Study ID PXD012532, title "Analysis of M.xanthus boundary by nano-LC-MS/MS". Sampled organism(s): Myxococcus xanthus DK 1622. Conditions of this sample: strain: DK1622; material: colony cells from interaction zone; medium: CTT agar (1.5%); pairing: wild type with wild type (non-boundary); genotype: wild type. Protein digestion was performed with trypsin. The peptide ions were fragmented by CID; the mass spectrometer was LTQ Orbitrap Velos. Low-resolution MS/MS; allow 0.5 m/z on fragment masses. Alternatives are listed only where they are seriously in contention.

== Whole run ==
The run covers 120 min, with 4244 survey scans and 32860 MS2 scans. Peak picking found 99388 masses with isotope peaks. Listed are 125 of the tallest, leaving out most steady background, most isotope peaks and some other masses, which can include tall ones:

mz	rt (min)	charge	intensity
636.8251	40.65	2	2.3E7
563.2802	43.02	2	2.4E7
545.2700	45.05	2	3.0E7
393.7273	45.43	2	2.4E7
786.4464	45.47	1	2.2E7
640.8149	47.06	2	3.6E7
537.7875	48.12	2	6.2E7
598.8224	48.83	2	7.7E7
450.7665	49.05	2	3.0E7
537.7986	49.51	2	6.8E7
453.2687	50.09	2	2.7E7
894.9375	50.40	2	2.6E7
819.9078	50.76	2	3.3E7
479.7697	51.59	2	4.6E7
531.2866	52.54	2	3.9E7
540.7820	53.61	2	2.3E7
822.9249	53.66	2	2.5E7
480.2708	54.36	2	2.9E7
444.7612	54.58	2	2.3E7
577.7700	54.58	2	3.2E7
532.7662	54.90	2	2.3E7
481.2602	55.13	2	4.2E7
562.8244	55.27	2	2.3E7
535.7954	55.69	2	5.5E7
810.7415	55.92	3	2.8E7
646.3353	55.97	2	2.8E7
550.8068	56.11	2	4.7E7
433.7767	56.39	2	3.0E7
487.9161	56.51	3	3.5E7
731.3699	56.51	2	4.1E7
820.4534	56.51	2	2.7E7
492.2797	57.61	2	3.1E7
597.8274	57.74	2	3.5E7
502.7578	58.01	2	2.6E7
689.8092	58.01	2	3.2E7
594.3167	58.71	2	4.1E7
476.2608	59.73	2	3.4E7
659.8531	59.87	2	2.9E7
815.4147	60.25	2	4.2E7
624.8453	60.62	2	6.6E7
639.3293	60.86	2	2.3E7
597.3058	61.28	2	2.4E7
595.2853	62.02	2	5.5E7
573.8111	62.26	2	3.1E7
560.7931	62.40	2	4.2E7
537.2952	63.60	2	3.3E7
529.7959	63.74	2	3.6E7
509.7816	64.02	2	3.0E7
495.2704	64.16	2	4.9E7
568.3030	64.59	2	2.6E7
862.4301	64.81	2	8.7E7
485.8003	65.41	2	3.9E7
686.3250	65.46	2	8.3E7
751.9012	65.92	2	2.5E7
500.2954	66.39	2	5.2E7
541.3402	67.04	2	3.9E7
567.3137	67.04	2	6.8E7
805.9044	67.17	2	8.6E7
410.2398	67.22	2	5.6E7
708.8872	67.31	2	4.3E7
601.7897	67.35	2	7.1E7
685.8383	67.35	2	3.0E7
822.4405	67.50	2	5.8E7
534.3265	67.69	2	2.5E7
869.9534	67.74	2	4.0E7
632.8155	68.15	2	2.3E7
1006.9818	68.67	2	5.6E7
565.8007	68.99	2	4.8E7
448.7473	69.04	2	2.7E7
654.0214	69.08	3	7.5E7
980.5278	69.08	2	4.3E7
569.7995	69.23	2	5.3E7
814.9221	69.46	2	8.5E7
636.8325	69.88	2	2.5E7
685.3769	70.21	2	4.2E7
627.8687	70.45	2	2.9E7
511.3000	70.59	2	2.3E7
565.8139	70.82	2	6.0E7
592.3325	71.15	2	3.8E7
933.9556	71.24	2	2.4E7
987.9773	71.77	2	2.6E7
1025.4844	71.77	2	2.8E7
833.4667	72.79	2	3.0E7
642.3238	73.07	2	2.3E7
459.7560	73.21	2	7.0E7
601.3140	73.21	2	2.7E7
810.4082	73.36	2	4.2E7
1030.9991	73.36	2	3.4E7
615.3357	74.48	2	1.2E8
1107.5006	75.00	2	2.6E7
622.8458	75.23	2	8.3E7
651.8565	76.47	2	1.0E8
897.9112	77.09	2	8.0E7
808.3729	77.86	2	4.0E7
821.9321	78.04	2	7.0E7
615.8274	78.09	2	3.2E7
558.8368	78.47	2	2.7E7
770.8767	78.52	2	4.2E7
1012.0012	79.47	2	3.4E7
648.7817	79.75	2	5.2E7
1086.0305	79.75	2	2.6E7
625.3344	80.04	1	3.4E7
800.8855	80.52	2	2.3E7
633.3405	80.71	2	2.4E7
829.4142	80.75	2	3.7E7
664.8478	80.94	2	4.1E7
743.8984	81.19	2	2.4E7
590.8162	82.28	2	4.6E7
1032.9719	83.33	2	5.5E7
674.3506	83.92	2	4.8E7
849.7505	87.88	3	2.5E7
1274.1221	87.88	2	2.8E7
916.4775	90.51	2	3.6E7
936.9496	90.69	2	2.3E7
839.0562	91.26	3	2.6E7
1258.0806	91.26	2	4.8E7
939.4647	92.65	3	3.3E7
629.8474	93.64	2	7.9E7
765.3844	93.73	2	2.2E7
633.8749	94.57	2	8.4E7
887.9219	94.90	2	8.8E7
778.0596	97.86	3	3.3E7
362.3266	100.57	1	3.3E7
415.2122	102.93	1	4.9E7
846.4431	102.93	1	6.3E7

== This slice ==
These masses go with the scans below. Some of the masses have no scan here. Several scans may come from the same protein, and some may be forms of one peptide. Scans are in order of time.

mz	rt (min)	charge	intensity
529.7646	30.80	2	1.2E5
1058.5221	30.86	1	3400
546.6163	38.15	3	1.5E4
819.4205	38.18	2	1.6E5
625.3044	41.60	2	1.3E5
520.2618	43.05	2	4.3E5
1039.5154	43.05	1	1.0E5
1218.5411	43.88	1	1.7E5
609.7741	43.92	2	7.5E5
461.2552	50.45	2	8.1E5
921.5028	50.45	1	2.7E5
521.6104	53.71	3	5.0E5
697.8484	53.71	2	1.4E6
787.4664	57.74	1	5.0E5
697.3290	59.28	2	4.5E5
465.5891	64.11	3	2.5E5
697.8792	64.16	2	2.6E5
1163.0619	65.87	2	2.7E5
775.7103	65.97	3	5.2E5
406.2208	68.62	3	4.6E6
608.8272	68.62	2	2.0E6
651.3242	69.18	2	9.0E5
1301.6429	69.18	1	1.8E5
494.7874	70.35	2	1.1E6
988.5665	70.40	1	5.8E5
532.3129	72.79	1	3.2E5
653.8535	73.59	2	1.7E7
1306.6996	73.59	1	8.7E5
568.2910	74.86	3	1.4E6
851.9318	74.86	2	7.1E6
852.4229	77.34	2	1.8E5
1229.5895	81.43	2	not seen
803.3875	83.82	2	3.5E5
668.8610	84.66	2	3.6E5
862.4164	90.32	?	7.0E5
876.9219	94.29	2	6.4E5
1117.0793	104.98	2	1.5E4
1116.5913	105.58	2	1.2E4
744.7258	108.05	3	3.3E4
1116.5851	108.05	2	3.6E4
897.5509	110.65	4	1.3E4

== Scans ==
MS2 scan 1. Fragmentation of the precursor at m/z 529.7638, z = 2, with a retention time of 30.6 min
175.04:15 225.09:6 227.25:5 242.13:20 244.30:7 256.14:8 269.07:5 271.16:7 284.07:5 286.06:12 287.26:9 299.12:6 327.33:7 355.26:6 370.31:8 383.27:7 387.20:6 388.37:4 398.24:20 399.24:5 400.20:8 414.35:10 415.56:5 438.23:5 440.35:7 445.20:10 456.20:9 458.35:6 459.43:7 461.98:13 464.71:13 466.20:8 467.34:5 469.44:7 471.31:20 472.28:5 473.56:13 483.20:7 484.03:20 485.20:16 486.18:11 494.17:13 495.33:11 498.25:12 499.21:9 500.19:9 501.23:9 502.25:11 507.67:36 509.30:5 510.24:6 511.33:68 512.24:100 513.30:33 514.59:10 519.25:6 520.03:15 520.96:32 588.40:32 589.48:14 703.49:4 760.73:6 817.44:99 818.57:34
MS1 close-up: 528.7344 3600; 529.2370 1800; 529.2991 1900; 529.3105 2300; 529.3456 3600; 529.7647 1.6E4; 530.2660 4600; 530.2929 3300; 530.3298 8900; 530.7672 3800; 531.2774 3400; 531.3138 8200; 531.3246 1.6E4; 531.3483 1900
Interpreted peaks:
175.04 y1
225.09 b2-NH3
242.13 b2
271.16 a3
299.12 b3
471.31 b5
472.28 b5+i
473.56 y10^2
520.96 p-H2O^2
588.40 y6
589.48 y6+i
703.49 y7
817.44 y9
818.57 y9+i
Candidates, best first:
#1 IQGGDPTGTGR [very strong, 99%]
Source protein: Peptidyl-prolyl cis-trans isomerase (MXAN_1176, Q1DD37)

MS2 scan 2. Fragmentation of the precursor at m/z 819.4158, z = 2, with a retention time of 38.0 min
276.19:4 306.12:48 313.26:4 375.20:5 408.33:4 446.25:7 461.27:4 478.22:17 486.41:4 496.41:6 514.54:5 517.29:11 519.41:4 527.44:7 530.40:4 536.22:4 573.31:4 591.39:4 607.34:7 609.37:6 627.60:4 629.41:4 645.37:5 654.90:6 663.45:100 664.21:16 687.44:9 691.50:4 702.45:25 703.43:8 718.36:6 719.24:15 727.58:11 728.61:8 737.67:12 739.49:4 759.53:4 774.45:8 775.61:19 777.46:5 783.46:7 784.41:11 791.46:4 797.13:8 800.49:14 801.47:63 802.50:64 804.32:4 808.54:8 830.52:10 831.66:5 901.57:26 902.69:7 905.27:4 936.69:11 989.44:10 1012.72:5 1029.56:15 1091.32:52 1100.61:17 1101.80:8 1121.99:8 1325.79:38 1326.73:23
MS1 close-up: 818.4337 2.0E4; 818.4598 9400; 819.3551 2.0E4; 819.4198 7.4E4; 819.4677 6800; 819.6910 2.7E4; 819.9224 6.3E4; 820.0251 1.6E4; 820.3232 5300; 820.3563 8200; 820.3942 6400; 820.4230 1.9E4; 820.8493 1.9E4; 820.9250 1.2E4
Interpreted peaks:
313.26 b3
375.20 y3
446.25 y4
517.29 y5
591.39 b6-H2O
609.37 b6
645.37 y6
663.45 y13^2
702.45 y7
703.43 y7+i
727.58 y14^2
737.67 b7
791.46 b8-NH3
808.54 b8
830.52 y8
831.66 y8+i
901.57 y9
902.69 y9+i
936.69 b9
1029.56 y10
1100.61 y11
1101.80 y11+i
1325.79 y13
1326.73 y13+i
Candidates, best first:
#1 LAQPQAQAQGQAAEAR [very strong, 99%]
Source protein: Flagellar hook-length control protein-like C-terminal domain-containing protein (MXAN_2444, Q1D9K9)

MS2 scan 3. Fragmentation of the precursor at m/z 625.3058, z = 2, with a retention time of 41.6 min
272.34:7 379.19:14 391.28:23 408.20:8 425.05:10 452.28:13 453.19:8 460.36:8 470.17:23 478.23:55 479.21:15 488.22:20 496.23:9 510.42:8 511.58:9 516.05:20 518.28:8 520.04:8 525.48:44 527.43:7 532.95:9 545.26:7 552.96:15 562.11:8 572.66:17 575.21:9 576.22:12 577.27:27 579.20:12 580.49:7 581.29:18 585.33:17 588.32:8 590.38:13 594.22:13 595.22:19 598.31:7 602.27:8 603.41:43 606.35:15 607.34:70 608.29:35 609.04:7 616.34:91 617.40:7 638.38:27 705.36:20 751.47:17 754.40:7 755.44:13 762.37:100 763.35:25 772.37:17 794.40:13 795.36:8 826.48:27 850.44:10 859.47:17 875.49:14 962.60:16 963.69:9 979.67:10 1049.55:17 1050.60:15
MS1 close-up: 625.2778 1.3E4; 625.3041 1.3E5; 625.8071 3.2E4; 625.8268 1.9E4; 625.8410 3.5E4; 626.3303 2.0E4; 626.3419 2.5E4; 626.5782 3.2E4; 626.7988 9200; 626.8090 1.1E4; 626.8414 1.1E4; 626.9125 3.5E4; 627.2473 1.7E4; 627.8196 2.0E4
Interpreted peaks:
391.28 y3
470.17 b5-H2O
478.23 y4
479.21 y4+i
488.22 b5
525.48 y10^2
545.26 b6
577.27 y5
616.34 p-H2O^2
705.36 y6
754.40 b8-H2O
755.44 b8-NH3
762.37 y7
763.35 y7+i
772.37 b8
859.47 b9
875.49 y8
962.60 y9
963.69 y9+i
1049.55 y10
Candidates, best first:
#1 AESSLGQVSSER [very strong, 99%]
Source protein: Flagellar hook-length control protein-like C-terminal domain-containing protein (MXAN_2444, Q1D9K9)

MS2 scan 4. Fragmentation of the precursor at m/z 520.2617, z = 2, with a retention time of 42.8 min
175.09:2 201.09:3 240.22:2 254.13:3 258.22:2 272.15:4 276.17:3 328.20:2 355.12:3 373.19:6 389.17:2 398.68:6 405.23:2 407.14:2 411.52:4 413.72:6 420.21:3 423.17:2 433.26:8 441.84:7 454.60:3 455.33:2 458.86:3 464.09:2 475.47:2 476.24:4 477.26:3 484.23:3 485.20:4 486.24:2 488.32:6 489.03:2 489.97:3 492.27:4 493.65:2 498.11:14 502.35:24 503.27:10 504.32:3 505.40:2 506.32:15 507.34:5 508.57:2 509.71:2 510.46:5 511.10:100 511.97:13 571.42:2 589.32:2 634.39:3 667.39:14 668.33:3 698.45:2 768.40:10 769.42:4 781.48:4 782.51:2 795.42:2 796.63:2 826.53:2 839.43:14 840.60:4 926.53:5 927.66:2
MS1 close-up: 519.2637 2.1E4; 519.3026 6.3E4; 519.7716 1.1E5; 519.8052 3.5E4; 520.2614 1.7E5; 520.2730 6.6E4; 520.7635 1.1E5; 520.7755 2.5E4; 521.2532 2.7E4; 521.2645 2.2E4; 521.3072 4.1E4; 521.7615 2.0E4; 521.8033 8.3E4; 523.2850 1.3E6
Interpreted peaks:
201.09 b2
254.13 b3-H2O
373.19 b4
420.21 y8^2
433.26 y4
492.27 a5
502.35 b5-H2O or y5-H2O
511.10 p-H2O^2
589.32 b6-H2O
667.39 y6
668.33 y6+i
768.40 y7
769.42 y7+i
839.43 y8
840.60 y8+i
926.53 y9
927.66 y9+i
Candidates, best first:
#1 ISATFSGSNR [very strong, 99%]
Source protein: Flagellar hook-length control protein-like C-terminal domain-containing protein (MXAN_2444, Q1D9K9)

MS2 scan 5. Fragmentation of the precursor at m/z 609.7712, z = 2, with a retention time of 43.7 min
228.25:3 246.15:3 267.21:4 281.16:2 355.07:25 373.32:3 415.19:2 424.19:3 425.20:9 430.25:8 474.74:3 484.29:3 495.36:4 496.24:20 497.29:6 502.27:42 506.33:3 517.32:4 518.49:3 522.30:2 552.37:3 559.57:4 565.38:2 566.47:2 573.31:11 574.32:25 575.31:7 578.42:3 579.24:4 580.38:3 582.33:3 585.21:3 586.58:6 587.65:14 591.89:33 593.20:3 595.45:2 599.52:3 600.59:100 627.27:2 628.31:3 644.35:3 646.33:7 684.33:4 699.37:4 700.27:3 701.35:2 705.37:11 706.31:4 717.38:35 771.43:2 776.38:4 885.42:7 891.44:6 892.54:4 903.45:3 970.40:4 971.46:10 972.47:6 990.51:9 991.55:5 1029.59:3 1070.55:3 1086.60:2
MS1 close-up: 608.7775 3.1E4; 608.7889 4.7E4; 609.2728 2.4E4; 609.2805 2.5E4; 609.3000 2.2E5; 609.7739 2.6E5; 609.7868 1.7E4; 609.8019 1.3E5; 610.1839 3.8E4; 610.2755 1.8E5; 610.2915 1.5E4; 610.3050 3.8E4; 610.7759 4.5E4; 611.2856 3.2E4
Interpreted peaks:
484.29 y6-H2O
502.27 y6
573.31 y7
600.59 p-H2O^2
628.31 b6-H2O
646.33 b6
684.33 y8-NH3
699.37 b7-H2O
717.38 b7
903.45 y10
1029.59 b11
1086.60 b12
Candidates, best first:
#1 IAMSDQAPAGSGN [very strong, 99%]
Source protein: Peptidyl-prolyl cis-trans isomerase (MXAN_1176, Q1DD37)

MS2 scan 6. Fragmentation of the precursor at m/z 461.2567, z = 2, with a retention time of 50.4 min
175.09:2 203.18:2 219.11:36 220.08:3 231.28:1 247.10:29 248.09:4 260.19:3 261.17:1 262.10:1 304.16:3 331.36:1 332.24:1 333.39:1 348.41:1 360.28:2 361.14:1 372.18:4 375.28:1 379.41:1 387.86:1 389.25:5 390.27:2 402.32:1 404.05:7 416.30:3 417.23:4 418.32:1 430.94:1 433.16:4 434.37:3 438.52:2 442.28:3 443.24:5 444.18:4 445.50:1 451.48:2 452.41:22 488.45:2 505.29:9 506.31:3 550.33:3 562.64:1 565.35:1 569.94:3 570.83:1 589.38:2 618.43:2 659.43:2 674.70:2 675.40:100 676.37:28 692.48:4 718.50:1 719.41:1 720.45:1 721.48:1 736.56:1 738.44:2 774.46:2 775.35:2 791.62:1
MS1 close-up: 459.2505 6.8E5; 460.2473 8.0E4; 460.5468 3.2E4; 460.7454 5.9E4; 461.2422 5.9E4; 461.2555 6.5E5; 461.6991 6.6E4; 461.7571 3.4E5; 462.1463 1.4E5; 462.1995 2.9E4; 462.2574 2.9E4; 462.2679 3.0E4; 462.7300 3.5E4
Interpreted peaks:
219.11 a2
247.10 b2
304.16 b3
389.25 a4
416.30 y4-H2O
452.41 p-H2O^2
505.29 y5
506.31 y5+i
589.38 b6
675.40 y7
676.37 y7+i
774.46 y8
Candidates, best first:
#1 FVGLATGEK [very strong, 99%]
Source protein: Peptidyl-prolyl cis-trans isomerase (MXAN_1176, Q1DD37)

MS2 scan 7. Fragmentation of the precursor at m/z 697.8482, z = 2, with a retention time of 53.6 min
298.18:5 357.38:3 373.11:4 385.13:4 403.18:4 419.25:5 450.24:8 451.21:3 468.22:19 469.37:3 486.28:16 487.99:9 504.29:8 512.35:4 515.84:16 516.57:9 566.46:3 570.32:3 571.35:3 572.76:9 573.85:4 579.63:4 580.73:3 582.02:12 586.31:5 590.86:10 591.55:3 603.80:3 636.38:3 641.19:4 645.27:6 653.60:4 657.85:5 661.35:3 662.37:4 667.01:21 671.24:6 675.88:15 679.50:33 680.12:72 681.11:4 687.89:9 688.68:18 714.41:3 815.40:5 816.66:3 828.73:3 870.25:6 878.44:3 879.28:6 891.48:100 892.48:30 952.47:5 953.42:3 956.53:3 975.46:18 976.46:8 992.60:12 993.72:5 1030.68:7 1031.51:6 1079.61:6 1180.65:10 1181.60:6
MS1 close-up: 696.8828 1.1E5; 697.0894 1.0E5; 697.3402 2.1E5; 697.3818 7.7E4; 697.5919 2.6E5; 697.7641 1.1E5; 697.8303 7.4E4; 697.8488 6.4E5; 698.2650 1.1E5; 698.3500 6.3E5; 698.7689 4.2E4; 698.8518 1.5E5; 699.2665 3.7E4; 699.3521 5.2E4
Interpreted peaks:
298.18 b3-H2O
486.28 b5-H2O
487.99 y8-H2O^2
504.29 b5
516.57 y4
582.02 y10-H2O^2
590.86 y10^2
661.35 y5-H2O
662.37 y5-NH3
679.50 y5
891.48 y7
892.48 y7+i
992.60 y8 or b9
1079.61 y9
1180.65 y10
1181.60 y10+i
Candidates, best first:
#1 ITTSTPDYLNNR [very strong, 99%]
Source protein: Peptidyl-prolyl cis-trans isomerase (MXAN_1176, Q1DD37)

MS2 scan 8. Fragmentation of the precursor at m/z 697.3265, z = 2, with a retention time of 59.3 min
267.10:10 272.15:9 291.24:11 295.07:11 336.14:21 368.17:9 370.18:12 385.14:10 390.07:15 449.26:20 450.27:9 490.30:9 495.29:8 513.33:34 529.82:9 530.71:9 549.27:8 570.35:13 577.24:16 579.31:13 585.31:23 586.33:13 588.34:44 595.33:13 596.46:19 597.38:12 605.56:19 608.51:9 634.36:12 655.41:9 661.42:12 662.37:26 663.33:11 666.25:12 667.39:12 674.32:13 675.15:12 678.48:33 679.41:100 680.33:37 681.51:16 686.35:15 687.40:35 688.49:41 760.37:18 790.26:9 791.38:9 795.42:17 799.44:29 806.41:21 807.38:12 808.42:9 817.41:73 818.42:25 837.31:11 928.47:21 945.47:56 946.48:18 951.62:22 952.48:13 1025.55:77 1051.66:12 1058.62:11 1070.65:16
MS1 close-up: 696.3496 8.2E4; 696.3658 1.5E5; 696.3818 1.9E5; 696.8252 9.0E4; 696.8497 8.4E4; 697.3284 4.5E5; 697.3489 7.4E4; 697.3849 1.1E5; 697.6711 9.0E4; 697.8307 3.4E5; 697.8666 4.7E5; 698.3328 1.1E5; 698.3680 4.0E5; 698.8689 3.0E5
Against scan 1, this peptide measures about 335.13 Da heavier. The peaks in common include that scan's y6 and y9. Moved by the same mass: scan 1's b2 to 577.24 (b5 here), b3 to 634.36 (b6 here), b5 to 806.41 (b8 here).
Interpreted peaks:
336.14 b3
449.26 b4
529.82 y11^2
549.27 a5
570.35 y6-H2O
577.24 b5
588.34 y6
595.33 y12^2
634.36 b6
674.32 b7-NH3
686.35 y7-NH3
688.49 p-H2O^2
760.37 y8
799.44 y9-H2O
806.41 b8
807.38 b8+i
817.41 y9
818.42 y9+i
928.47 y10-NH3
945.47 y10
946.48 y10+i
1058.62 y11
Candidates, best first:
#1 GFMIQGGDPTGTGR [very strong, 99%]
Source protein: Peptidyl-prolyl cis-trans isomerase (MXAN_1176, Q1DD37)

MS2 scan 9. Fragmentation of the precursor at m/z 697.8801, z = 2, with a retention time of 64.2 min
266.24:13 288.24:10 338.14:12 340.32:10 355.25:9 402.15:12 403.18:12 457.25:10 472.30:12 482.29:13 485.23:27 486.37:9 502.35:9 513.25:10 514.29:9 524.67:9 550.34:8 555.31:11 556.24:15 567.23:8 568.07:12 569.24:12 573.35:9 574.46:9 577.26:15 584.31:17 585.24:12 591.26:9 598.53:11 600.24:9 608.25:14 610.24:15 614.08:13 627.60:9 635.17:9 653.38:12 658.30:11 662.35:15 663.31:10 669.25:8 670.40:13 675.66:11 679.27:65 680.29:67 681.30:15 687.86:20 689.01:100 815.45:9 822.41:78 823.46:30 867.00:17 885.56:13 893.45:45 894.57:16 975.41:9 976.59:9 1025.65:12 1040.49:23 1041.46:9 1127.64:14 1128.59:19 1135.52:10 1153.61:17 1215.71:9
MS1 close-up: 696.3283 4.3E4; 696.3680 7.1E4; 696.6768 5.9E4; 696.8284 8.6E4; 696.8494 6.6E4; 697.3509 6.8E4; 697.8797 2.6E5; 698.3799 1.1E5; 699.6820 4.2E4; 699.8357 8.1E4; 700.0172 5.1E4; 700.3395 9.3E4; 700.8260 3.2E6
Interpreted peaks:
338.14 b3-NH3
355.25 b3
482.29 y4
485.23 b4-NH3
486.37 b4-NH3+i
502.35 b4
555.31 b5-H2O
556.24 b5-NH3
573.35 b5
577.26 y10^2
610.24 y5
653.38 b6-NH3
670.40 b6
689.01 p-H2O^2
822.41 y7
823.46 y7+i
893.45 y8
894.57 y8+i
1040.49 y9
1041.46 y9+i
1153.61 y10
Candidates, best first:
#1 QILFAPDQHLGR [very strong, 99%]
Source protein: Quinolinate synthase (nadA, Q1D951)

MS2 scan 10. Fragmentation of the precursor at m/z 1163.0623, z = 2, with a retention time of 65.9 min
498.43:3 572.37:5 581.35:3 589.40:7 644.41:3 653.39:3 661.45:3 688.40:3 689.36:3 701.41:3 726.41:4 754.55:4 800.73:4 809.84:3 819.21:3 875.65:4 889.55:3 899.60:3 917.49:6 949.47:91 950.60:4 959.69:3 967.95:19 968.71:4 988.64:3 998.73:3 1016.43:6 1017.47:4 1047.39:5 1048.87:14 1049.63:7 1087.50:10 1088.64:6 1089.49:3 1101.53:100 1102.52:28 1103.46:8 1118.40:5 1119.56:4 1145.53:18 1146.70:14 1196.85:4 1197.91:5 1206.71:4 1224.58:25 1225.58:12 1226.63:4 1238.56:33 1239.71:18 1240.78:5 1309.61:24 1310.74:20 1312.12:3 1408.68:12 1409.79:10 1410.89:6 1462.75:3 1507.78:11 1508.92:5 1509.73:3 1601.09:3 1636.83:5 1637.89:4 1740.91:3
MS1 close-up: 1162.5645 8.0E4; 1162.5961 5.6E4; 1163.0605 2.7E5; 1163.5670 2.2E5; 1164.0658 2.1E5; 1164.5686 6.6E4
Interpreted peaks:
754.55 y13^2
889.55 a8
917.49 b8
967.95 y17^2
1016.43 b9
1017.47 b9+i
1048.87 y18^2
1087.50 b10
1088.64 b10+i
1101.53 y9
1102.52 y9+i
1206.71 b11-H2O
1224.58 b11
1225.58 b11+i
1238.56 y10
1239.71 y10+i
1309.61 y11
1310.74 y11+i
1408.68 y12
1409.79 y12+i
1507.78 y13
1508.92 y13+i
1636.83 y14
1637.89 y14+i
Candidates, best first:
#1 VEYPEAEVVAHPEC[Carbamidomethyl]EQAVLR [very strong, 99%]
Source protein: Quinolinate synthase (nadA, Q1D951)

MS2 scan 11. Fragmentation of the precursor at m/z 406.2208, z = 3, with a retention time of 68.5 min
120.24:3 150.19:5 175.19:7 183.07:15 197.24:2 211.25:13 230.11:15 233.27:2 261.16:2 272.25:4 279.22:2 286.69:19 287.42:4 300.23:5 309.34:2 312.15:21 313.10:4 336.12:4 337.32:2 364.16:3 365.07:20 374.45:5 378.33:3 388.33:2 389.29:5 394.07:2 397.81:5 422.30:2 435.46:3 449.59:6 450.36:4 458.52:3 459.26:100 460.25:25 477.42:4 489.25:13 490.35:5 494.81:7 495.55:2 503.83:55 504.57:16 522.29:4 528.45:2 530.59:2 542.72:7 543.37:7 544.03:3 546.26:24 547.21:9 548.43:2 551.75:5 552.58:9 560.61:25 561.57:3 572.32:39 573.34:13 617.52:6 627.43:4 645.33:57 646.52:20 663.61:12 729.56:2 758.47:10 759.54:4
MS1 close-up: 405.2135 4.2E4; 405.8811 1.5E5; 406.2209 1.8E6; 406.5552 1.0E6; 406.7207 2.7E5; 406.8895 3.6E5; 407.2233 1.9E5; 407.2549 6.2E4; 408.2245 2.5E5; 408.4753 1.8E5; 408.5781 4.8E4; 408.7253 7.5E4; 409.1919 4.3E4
Interpreted peaks:
120.24 imm. F
175.19 y1
183.07 a2
211.25 b2
230.11 y3^2
286.69 y4^2
312.15 y2
365.07 y6^2
459.26 y3
460.25 y3+i
489.25 b4
490.35 b4+i
503.83 y8^2
546.26 b5
547.21 b5+i
560.61 y9^2
572.32 y4
573.34 y4+i
645.33 b6
646.52 b6+i
758.47 b7
759.54 b7+i
Candidates, best first:
#1 PLYDGVIFHR [very strong, 99%]
Source protein: Peptidyl-prolyl cis-trans isomerase (MXAN_1176, Q1DD37)

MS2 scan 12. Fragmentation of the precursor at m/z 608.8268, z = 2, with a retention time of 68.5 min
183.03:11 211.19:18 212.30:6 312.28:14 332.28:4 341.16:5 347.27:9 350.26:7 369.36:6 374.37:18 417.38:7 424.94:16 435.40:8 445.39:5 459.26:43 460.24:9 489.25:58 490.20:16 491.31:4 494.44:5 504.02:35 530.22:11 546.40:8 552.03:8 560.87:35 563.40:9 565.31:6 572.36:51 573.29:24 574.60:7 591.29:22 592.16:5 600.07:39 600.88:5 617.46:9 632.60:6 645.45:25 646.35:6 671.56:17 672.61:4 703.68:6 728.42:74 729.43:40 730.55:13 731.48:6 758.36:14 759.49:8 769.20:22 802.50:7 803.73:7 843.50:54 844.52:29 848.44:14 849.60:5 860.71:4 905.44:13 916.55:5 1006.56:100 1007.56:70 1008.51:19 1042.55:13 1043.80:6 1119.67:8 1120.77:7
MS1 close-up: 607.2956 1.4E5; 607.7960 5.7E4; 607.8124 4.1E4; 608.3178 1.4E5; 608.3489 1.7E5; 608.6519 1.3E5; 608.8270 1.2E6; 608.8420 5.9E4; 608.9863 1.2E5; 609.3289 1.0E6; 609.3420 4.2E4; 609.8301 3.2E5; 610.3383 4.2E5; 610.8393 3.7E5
Same neutral mass as scan 11, in a different charge state and at about the same time. The peaks in common include that scan's b4, b5, b6, b7, y2, y3, y4 and y8^2.
Interpreted peaks:
211.19 b2
312.28 y2
374.37 b3
459.26 y3
460.24 y3+i
489.25 b4
490.20 b4+i
504.02 y8^2
546.40 b5
572.36 y4
573.29 y4+i
600.07 p-H2O^2
645.45 b6
646.35 b6+i
671.56 y5
672.61 y5+i
728.42 y6
729.43 y6+i
758.36 b7
759.49 b7+i
843.50 y7
844.52 y7+i
905.44 b8
1006.56 y8
1007.56 y8+i
1042.55 b9
1119.67 y9
1120.77 y9+i
Candidates, best first:
#1 PLYDGVIFHR [very strong, 99%]
Source protein: Peptidyl-prolyl cis-trans isomerase (MXAN_1176, Q1DD37)

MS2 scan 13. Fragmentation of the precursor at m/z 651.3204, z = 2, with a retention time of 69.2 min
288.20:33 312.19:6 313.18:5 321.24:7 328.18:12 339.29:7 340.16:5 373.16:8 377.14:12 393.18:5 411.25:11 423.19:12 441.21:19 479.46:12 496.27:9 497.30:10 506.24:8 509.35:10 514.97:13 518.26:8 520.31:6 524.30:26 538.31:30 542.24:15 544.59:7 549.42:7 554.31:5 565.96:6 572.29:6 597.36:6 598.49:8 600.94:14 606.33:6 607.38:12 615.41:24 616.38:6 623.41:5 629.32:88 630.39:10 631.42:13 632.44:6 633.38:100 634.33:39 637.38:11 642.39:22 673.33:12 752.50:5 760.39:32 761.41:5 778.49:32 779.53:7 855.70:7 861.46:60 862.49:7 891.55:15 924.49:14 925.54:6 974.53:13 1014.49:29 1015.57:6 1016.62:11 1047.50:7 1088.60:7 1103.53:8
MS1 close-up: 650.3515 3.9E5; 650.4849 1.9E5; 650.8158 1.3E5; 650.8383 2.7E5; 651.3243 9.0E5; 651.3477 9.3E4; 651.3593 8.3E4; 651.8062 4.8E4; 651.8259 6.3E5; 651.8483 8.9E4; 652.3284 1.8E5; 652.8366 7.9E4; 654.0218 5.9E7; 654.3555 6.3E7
Interpreted peaks:
288.20 y2
328.18 b3
423.19 b4-H2O
441.21 b4
524.30 b5-H2O
542.24 b5
600.94 y10^2
629.32 y5
630.39 y5+i
642.39 p-H2O^2
673.33 b6
752.50 b7-H2O
760.39 y6
761.41 y6+i
861.46 y7
862.49 y7+i
974.53 y8
1014.49 b9
1015.57 b9+i
1103.53 y9
Candidates, best first:
#1 TPELTMPEDLR [very strong, 99%]
Source protein: Quinolinate synthase (nadA, Q1D951)

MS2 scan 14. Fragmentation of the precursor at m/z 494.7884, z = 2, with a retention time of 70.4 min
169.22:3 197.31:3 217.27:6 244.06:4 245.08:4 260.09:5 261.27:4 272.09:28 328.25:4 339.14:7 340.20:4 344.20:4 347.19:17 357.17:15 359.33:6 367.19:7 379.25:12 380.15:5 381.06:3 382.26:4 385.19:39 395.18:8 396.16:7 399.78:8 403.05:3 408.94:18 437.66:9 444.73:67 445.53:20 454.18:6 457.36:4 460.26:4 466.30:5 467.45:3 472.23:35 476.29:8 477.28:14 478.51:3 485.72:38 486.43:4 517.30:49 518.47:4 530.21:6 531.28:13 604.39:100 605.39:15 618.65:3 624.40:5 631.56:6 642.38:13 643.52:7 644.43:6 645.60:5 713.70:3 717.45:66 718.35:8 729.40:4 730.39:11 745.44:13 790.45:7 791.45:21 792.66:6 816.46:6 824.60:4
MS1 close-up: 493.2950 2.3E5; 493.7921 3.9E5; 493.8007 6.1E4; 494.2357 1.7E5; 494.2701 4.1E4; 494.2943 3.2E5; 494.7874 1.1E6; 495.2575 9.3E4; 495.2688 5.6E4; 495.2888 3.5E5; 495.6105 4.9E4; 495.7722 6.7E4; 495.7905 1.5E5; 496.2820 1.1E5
Interpreted peaks:
244.06 a3
260.09 y2
272.09 b3
347.19 y3
357.17 a4
367.19 b4-H2O
385.19 b4
408.94 y8^2
454.18 b5-H2O
460.26 y4
466.30 y9^2
472.23 b5
485.72 p-H2O^2
517.30 y5
518.47 y5+i
604.39 y6
605.39 y6+i
624.40 b7-H2O
642.38 b7
643.52 b7+i
717.45 y7
718.35 y7+i
729.40 b8
816.46 y8
Candidates, best first:
#1 GDVLSGLSIK [very strong, 99%]
Source protein: Flagellar hook-length control protein-like C-terminal domain-containing protein (MXAN_2444, Q1D9K9)

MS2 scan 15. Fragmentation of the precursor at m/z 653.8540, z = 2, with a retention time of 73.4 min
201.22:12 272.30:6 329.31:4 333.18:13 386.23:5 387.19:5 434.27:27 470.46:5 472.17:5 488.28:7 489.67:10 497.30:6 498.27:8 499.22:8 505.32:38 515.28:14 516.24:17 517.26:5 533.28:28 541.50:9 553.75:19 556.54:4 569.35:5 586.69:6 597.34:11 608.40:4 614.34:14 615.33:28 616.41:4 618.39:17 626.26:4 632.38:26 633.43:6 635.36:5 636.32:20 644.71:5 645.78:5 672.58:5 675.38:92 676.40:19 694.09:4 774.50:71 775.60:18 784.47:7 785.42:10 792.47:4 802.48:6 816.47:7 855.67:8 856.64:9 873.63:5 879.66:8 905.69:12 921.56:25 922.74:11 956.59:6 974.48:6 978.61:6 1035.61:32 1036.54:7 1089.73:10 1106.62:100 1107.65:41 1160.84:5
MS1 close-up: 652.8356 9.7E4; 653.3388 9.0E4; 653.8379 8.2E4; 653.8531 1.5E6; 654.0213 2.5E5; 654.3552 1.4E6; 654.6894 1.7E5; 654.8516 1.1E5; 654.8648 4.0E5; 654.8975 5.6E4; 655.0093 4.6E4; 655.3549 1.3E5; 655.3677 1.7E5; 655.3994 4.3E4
Relative to scan 6, the neutral mass is about 385.19 Da heavier. Shared peaks include that scan's y5, y7 and y8. Shifted by that mass: that scan's b2 to 632.38 (b6 here), b6 to 974.48 (b10 here).
Interpreted peaks:
201.22 b2
272.30 b3
333.18 y3
386.23 b4
434.27 y4
488.28 y5-NH3
505.32 y5
515.28 b5-H2O
516.24 b5-NH3
517.26 b5-NH3+i
533.28 b5
553.75 y11^2
614.34 b6-H2O
615.33 b6-NH3
616.41 b6-NH3+i
618.39 y6
632.38 b6
633.43 b6+i
675.38 y7
676.40 y7+i
774.50 y8
775.60 y8+i
784.47 b8-H2O
785.42 b8-NH3
802.48 b8
855.67 b9-H2O
873.63 b9
921.56 y9
922.74 y9+i
956.59 b10-H2O
974.48 b10
1035.61 y10
1036.54 y10+i
1106.62 y11
1107.65 y11+i
Candidates, best first:
#1 TVANFVGLATGEK [very strong, 99%]
Source protein: Peptidyl-prolyl cis-trans isomerase (MXAN_1176, Q1DD37)

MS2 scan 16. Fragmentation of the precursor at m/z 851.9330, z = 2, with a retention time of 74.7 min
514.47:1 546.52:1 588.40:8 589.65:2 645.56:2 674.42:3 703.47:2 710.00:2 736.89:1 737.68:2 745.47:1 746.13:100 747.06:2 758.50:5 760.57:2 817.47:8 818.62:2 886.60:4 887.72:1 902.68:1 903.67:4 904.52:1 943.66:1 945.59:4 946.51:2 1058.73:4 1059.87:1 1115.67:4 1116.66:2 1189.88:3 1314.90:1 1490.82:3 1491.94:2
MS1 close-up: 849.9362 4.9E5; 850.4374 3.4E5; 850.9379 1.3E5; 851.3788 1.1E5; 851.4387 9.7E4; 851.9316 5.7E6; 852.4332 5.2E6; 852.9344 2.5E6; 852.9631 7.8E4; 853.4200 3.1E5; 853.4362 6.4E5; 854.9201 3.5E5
Relative to scan 8, this peptide measures about 309.21 Da heavier. The peaks in common include scan 8's y6, y9, y10 and y11. Shifted by that mass: scan 8's b3 to 645.56 (b6 here), b4 to 758.50 (b7 here), b5 to 886.60 (b8 here), b6 to 943.66 (b9 here), b8 to 1115.67 (b11 here).
Interpreted peaks:
588.40 y6
645.56 b6
703.47 y7
746.13 y15^2
758.50 b7
817.47 y9
818.62 y9+i
886.60 b8
887.72 b8+i
943.66 b9
945.59 y10
946.51 y10+i
1058.73 y11
1059.87 y11+i
1115.67 b11
1116.66 b11+i
1490.82 y15
1491.94 y15+i
Candidates, best first:
#1 VIPGFMIQGGDPTGTGR [very strong, 99%]
Source protein: Peptidyl-prolyl cis-trans isomerase (MXAN_1176, Q1DD37)

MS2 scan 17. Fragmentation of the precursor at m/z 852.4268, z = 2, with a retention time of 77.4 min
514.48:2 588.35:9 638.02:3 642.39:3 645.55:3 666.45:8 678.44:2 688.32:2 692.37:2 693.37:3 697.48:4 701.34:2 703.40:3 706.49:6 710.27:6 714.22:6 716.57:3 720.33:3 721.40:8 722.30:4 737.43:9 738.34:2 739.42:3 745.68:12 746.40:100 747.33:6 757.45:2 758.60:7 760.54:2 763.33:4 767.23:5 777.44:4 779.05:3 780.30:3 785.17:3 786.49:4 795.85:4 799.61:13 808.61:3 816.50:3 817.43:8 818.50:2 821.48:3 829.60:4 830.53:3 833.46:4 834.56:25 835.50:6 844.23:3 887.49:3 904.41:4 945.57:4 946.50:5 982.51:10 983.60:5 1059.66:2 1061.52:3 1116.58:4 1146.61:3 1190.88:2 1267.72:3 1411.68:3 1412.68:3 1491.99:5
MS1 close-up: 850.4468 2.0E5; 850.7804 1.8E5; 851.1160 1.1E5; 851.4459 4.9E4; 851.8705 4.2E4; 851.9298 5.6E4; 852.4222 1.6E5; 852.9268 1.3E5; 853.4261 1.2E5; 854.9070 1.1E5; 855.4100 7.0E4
Compared with scan 16, the neutral mass is about 0.99 Da heavier. The peaks in common include that scan's b6, b7, y6, y7, y9 and y15^2.
Interpreted peaks:
514.48 b5
588.35 y6
645.55 b6
703.40 y7
737.43 y15-H2O^2
746.40 y15^2
758.60 b7
760.54 y8
817.43 y9
818.50 y9+i
887.49 b8
946.50 y10
1059.66 y11
1116.58 b11
Candidates, best first:
#1 VIPGFMIQ[Deamidated]GGDPTGTGR [very strong, 99%]
Source protein: Peptidyl-prolyl cis-trans isomerase (MXAN_1176, Q1DD37)

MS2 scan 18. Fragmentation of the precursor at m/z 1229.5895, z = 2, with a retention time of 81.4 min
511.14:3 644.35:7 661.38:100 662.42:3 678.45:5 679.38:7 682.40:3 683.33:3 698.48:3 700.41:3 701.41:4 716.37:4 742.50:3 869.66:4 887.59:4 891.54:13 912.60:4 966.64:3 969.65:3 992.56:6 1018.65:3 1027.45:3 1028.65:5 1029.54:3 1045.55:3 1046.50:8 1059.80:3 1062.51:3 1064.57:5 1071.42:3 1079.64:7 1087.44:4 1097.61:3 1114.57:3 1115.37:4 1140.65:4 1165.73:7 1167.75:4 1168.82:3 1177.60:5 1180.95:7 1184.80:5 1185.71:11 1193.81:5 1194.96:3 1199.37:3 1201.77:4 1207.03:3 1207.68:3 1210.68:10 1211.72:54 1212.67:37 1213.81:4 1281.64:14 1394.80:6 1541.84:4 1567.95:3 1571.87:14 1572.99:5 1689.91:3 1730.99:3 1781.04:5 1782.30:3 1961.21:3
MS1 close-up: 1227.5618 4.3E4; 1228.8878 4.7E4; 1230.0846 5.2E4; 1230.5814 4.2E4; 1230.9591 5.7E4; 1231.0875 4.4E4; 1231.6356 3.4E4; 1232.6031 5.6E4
Compared with scan 7, this peptide measures about 1063.48 Da heavier. Recurring here: scan 7's y5, y7 and y9. Shifted by that mass: scan 7's b5 to 1567.95 (b16 here).
Interpreted peaks:
661.38 y5-H2O
679.38 y5
742.50 a9
891.54 y7
992.56 y8
1046.50 b11-H2O
1062.51 y9-NH3
1064.57 b11
1079.64 y9
1165.73 y21^2
1177.60 b12
1281.64 y11
1394.80 y12
1541.84 y13
1567.95 b16
Candidates, best first:
#1 AGPGTNGSQFFITTSTPDYLNNR [very strong, 99%]
Source protein: Peptidyl-prolyl cis-trans isomerase (MXAN_1176, Q1DD37)

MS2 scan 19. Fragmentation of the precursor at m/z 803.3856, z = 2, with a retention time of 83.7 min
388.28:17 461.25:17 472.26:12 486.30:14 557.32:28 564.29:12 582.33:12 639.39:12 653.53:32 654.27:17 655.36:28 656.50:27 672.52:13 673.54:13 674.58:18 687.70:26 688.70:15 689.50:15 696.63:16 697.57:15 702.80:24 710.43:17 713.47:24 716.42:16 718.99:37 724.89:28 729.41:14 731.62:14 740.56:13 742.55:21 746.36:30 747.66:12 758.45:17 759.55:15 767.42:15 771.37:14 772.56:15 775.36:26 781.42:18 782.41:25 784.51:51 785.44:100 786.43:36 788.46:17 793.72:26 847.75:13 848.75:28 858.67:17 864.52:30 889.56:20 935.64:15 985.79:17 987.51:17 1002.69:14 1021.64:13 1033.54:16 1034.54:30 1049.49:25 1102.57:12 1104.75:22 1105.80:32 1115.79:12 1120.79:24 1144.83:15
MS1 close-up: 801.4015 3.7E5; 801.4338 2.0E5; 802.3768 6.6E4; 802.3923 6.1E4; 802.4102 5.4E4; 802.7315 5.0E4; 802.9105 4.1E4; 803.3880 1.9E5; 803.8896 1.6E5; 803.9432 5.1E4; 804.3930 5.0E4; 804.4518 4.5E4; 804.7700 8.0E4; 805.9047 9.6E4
Interpreted peaks:
486.30 b5
557.32 b6
653.53 y6
710.43 y7
742.55 b8
782.41 b9-NH3
864.52 y9
935.64 y10 or b11-H2O
1049.49 y11
1120.79 y12
Candidates, best first:
#1 GLLAMANAGPGTNGSQF [weak, 40%]
#2 none of these [weak, 60%]
Source protein: Peptidyl-prolyl cis-trans isomerase (MXAN_1176, Q1DD37), if the peptide is right

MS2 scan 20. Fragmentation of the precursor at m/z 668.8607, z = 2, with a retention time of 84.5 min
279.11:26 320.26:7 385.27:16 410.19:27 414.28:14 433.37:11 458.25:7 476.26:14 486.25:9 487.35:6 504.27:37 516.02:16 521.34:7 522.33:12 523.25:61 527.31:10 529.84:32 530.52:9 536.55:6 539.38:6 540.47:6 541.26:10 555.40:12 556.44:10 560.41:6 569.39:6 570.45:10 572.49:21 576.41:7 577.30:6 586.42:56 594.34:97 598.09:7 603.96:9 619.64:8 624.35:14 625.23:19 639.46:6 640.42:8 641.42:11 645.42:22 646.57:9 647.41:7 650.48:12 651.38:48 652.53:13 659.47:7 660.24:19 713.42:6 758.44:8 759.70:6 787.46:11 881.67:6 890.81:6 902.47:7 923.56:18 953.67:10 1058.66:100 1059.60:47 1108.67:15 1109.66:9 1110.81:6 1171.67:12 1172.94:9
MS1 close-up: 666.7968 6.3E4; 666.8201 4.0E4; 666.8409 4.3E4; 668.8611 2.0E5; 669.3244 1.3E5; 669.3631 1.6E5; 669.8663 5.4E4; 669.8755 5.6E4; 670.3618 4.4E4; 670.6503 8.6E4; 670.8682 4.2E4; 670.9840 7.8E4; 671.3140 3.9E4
Interpreted peaks:
279.11 y2
414.28 b4
529.84 b10^2
586.42 b11^2
619.64 y11^2
624.35 b6
660.24 p-H2O^2
713.42 y6
787.46 b7
902.47 b8
923.56 y8
1058.66 b10
1059.60 b10+i
1108.67 y10
1109.66 y10+i
1171.67 b11
Candidates, best first:
#1 VEGKPLYDGVIF [very strong, 99%]
Source protein: Peptidyl-prolyl cis-trans isomerase (MXAN_1176, Q1DD37)

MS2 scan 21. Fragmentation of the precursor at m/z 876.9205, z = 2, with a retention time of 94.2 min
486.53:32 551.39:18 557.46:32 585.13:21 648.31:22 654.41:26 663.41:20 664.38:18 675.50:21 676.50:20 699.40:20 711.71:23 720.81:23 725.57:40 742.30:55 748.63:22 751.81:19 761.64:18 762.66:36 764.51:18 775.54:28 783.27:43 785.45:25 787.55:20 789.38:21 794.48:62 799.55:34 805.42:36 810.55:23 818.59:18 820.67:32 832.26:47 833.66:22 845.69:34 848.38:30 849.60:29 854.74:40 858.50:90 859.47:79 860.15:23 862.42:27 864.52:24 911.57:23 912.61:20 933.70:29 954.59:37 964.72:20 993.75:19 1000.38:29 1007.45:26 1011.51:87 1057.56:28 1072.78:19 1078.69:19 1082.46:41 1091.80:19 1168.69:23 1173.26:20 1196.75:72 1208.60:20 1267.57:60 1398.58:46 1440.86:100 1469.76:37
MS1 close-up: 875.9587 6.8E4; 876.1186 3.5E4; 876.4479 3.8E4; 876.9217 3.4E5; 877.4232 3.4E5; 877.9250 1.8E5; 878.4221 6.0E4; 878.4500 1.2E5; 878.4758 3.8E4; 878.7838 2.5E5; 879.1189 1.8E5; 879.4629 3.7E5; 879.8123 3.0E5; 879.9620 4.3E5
Interpreted peaks:
486.53 b5
557.46 b6
585.13 y5
654.41 b7-NH3
699.40 y6
725.57 b8-NH3
742.30 b8
799.55 b9
954.59 y9
1011.51 y10
1082.46 y11
1168.69 b13
1196.75 y12
1208.60 b14-NH3
1267.57 y13
1398.58 y14
1440.86 b16
1469.76 y15
Candidates, best first:
#1 GLLAMANAGPGTNGSQFF [very strong, 99%]
Source protein: Peptidyl-prolyl cis-trans isomerase (MXAN_1176, Q1DD37)

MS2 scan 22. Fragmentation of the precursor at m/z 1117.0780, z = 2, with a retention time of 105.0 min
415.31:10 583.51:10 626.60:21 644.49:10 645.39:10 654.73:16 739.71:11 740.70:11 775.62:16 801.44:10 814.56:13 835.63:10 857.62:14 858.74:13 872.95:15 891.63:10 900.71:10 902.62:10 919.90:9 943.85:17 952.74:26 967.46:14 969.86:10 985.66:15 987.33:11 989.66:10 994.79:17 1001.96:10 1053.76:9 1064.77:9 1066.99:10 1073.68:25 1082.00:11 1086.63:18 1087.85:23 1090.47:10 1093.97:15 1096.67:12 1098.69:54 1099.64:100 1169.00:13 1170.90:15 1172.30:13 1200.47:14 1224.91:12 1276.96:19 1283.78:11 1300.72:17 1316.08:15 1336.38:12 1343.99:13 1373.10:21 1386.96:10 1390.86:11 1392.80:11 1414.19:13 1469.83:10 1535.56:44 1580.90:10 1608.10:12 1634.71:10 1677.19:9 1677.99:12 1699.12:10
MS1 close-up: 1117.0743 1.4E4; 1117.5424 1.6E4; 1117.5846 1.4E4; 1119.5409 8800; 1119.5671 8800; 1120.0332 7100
Interpreted peaks:
857.62 y8
1087.85 y10
1283.78 y12-H2O
1373.10 y13
1535.56 y14
Candidates, best first:
#1 VQAGQDVYATLETN[Deamidated]QGAIVVR [very weak, 35%]
#2 VQAGQDVYATLETNQ[Deamidated]GAIVVR [very weak, 20%]
#3 none of these [weak, 45%]
Source protein: Peptidyl-prolyl cis-trans isomerase (MXAN_1176, Q1DD37), if the peptide is right

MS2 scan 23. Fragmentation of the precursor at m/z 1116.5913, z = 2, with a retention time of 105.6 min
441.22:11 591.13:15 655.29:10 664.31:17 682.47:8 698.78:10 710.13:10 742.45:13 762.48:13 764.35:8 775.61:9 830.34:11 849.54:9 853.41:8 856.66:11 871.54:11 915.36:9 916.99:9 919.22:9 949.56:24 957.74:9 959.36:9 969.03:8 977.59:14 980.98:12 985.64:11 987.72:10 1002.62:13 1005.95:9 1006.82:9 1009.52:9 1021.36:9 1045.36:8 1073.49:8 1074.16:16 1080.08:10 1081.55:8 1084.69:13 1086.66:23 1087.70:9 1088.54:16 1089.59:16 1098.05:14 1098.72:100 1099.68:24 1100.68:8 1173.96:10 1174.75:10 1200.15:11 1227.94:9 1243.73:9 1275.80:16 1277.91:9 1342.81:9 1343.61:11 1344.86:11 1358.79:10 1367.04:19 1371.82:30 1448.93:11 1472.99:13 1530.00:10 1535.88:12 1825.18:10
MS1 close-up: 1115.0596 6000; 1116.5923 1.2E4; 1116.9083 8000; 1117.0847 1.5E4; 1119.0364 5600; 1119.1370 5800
Interpreted peaks:
742.45 y7
856.66 y8
915.36 b9-NH3
957.74 y9
1086.66 y10
1087.70 y10+i
1275.80 b12
1358.79 b13-H2O
1371.82 y13
Candidates, best first:
#1 VQAGQDVYATLETNQGAIVVR [strong, 90%]
Source protein: Peptidyl-prolyl cis-trans isomerase (MXAN_1176, Q1DD37)

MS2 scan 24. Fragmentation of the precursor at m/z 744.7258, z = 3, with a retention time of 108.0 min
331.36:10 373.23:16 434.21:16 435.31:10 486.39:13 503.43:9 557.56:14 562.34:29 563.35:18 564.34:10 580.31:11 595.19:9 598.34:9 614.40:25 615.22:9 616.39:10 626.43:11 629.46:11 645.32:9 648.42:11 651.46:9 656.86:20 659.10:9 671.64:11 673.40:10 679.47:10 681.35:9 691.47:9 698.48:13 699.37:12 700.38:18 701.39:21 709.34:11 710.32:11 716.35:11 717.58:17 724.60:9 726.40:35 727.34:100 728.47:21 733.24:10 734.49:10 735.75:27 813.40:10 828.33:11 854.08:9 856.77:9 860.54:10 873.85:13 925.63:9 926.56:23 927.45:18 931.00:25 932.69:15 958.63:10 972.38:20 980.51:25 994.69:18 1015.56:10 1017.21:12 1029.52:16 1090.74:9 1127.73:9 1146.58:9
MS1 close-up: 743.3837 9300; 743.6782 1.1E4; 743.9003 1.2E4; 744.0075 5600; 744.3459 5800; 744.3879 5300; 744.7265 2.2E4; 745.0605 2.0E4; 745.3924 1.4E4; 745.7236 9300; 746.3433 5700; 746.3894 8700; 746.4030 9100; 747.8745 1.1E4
Interpreted peaks:
373.23 y3
486.39 y4
557.56 y5
614.40 y6
615.22 y6+i
698.48 b7
856.77 y8
1029.52 b20^2
1146.58 b11
Candidates, best first:
#1 VQAGQDVYATLETNQGAIVVR [strong, 90%]
Source protein: Peptidyl-prolyl cis-trans isomerase (MXAN_1176, Q1DD37)

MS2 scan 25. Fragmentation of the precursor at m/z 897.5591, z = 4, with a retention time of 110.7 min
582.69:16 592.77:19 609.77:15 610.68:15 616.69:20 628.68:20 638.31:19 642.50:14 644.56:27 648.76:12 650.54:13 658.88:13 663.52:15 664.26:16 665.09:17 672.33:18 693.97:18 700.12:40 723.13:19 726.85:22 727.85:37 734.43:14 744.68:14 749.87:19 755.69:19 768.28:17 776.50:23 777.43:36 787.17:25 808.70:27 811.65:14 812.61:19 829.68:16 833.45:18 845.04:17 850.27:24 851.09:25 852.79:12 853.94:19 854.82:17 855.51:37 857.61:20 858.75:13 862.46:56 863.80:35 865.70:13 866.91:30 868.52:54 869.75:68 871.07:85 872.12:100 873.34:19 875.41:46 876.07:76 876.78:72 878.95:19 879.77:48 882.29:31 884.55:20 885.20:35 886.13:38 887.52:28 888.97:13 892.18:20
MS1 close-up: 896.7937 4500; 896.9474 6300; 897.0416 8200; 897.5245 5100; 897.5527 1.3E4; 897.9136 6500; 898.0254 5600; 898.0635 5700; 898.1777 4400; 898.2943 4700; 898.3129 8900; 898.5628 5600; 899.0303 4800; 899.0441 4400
Interpreted peaks: none
Candidates, best first: not identified

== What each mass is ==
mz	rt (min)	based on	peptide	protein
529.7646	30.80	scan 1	IQGGDPTGTGR	Peptidyl-prolyl cis-trans isomerase (Q1DD37)
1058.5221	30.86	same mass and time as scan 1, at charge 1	IQGGDPTGTGR	Peptidyl-prolyl cis-trans isomerase (Q1DD37)
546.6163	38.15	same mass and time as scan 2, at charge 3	LAQPQAQAQGQAAEAR	Flagellar hook-length control protein-like C-terminal domain-containing protein (Q1D9K9)
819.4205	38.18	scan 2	LAQPQAQAQGQAAEAR	Flagellar hook-length control protein-like C-terminal domain-containing protein (Q1D9K9)
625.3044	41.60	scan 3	AESSLGQVSSER	Flagellar hook-length control protein-like C-terminal domain-containing protein (Q1D9K9)
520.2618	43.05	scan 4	ISATFSGSNR	Flagellar hook-length control protein-like C-terminal domain-containing protein (Q1D9K9)
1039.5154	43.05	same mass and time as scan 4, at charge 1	ISATFSGSNR	Flagellar hook-length control protein-like C-terminal domain-containing protein (Q1D9K9)
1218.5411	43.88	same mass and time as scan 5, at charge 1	IAMSDQAPAGSGN	Peptidyl-prolyl cis-trans isomerase (Q1DD37)
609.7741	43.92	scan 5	IAMSDQAPAGSGN	Peptidyl-prolyl cis-trans isomerase (Q1DD37)
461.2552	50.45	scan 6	FVGLATGEK	Peptidyl-prolyl cis-trans isomerase (Q1DD37)
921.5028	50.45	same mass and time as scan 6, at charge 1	FVGLATGEK	Peptidyl-prolyl cis-trans isomerase (Q1DD37)
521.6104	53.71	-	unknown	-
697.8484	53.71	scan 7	ITTSTPDYLNNR	Peptidyl-prolyl cis-trans isomerase (Q1DD37)
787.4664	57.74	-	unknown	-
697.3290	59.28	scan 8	GFMIQGGDPTGTGR	Peptidyl-prolyl cis-trans isomerase (Q1DD37)
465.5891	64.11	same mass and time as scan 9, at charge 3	QILFAPDQHLGR	nadA
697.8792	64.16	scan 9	QILFAPDQHLGR	nadA
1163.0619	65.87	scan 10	VEYPEAEVVAHPEC[Carbamidomethyl]EQAVLR	nadA
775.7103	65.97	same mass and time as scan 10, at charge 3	VEYPEAEVVAHPEC[Carbamidomethyl]EQAVLR	nadA
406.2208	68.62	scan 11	PLYDGVIFHR	Peptidyl-prolyl cis-trans isomerase (Q1DD37)
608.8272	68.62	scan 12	PLYDGVIFHR	Peptidyl-prolyl cis-trans isomerase (Q1DD37)
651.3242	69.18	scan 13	TPELTMPEDLR	nadA
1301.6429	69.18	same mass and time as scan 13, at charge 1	TPELTMPEDLR	nadA
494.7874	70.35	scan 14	GDVLSGLSIK	Flagellar hook-length control protein-like C-terminal domain-containing protein (Q1D9K9)
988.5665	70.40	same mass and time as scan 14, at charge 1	GDVLSGLSIK	Flagellar hook-length control protein-like C-terminal domain-containing protein (Q1D9K9)
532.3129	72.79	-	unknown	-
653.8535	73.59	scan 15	TVANFVGLATGEK	Peptidyl-prolyl cis-trans isomerase (Q1DD37)
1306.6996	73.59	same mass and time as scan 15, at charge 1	TVANFVGLATGEK	Peptidyl-prolyl cis-trans isomerase (Q1DD37)
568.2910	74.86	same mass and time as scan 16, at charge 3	VIPGFMIQGGDPTGTGR	Peptidyl-prolyl cis-trans isomerase (Q1DD37)
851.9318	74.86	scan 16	VIPGFMIQGGDPTGTGR	Peptidyl-prolyl cis-trans isomerase (Q1DD37)
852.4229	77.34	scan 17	VIPGFMIQ[Deamidated]GGDPTGTGR	Peptidyl-prolyl cis-trans isomerase (Q1DD37)
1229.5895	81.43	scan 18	AGPGTNGSQFFITTSTPDYLNNR	Peptidyl-prolyl cis-trans isomerase (Q1DD37)
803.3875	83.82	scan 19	GLLAMANAGPGTNGSQF (only a guess)	Peptidyl-prolyl cis-trans isomerase (Q1DD37), if the peptide is right
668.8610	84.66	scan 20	VEGKPLYDGVIF	Peptidyl-prolyl cis-trans isomerase (Q1DD37)
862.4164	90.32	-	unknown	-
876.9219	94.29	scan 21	GLLAMANAGPGTNGSQFF	Peptidyl-prolyl cis-trans isomerase (Q1DD37)
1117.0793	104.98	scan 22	VQAGQDVYATLETN[Deamidated]QGAIVVR (only a guess)	Peptidyl-prolyl cis-trans isomerase (Q1DD37), if the peptide is right
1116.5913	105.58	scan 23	VQAGQDVYATLETNQGAIVVR	Peptidyl-prolyl cis-trans isomerase (Q1DD37)
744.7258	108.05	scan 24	VQAGQDVYATLETNQGAIVVR	Peptidyl-prolyl cis-trans isomerase (Q1DD37)
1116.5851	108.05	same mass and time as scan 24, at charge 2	VQAGQDVYATLETNQGAIVVR	Peptidyl-prolyl cis-trans isomerase (Q1DD37)
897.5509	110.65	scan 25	unknown	-

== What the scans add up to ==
- Scans 1, 5, 6, 7, 8, 11, 12, 15, 16, 17, 18, 20, 21, 23 and 24: 12 peptides of Peptidyl-prolyl cis-trans isomerase (MXAN_1176, Q1DD37). These scans cover residues 67-87, 96-108, 119-149, 170-199 and 236-248 of its 248 residues. Scans 19 and 22 may belong here too.
- Scans 2, 3, 4 and 14: 4 peptides of Flagellar hook-length control protein-like C-terminal domain-containing protein (MXAN_2444, Q1D9K9). These scans cover residues 96-111, 141-152, 243-252 and 260-269 of its 302 residues.
- Scans 9, 10 and 13: 3 peptides of Quinolinate synthase (nadA, Q1D951). These scans cover residues 145-156, 189-208 and 285-295 of its 310 residues.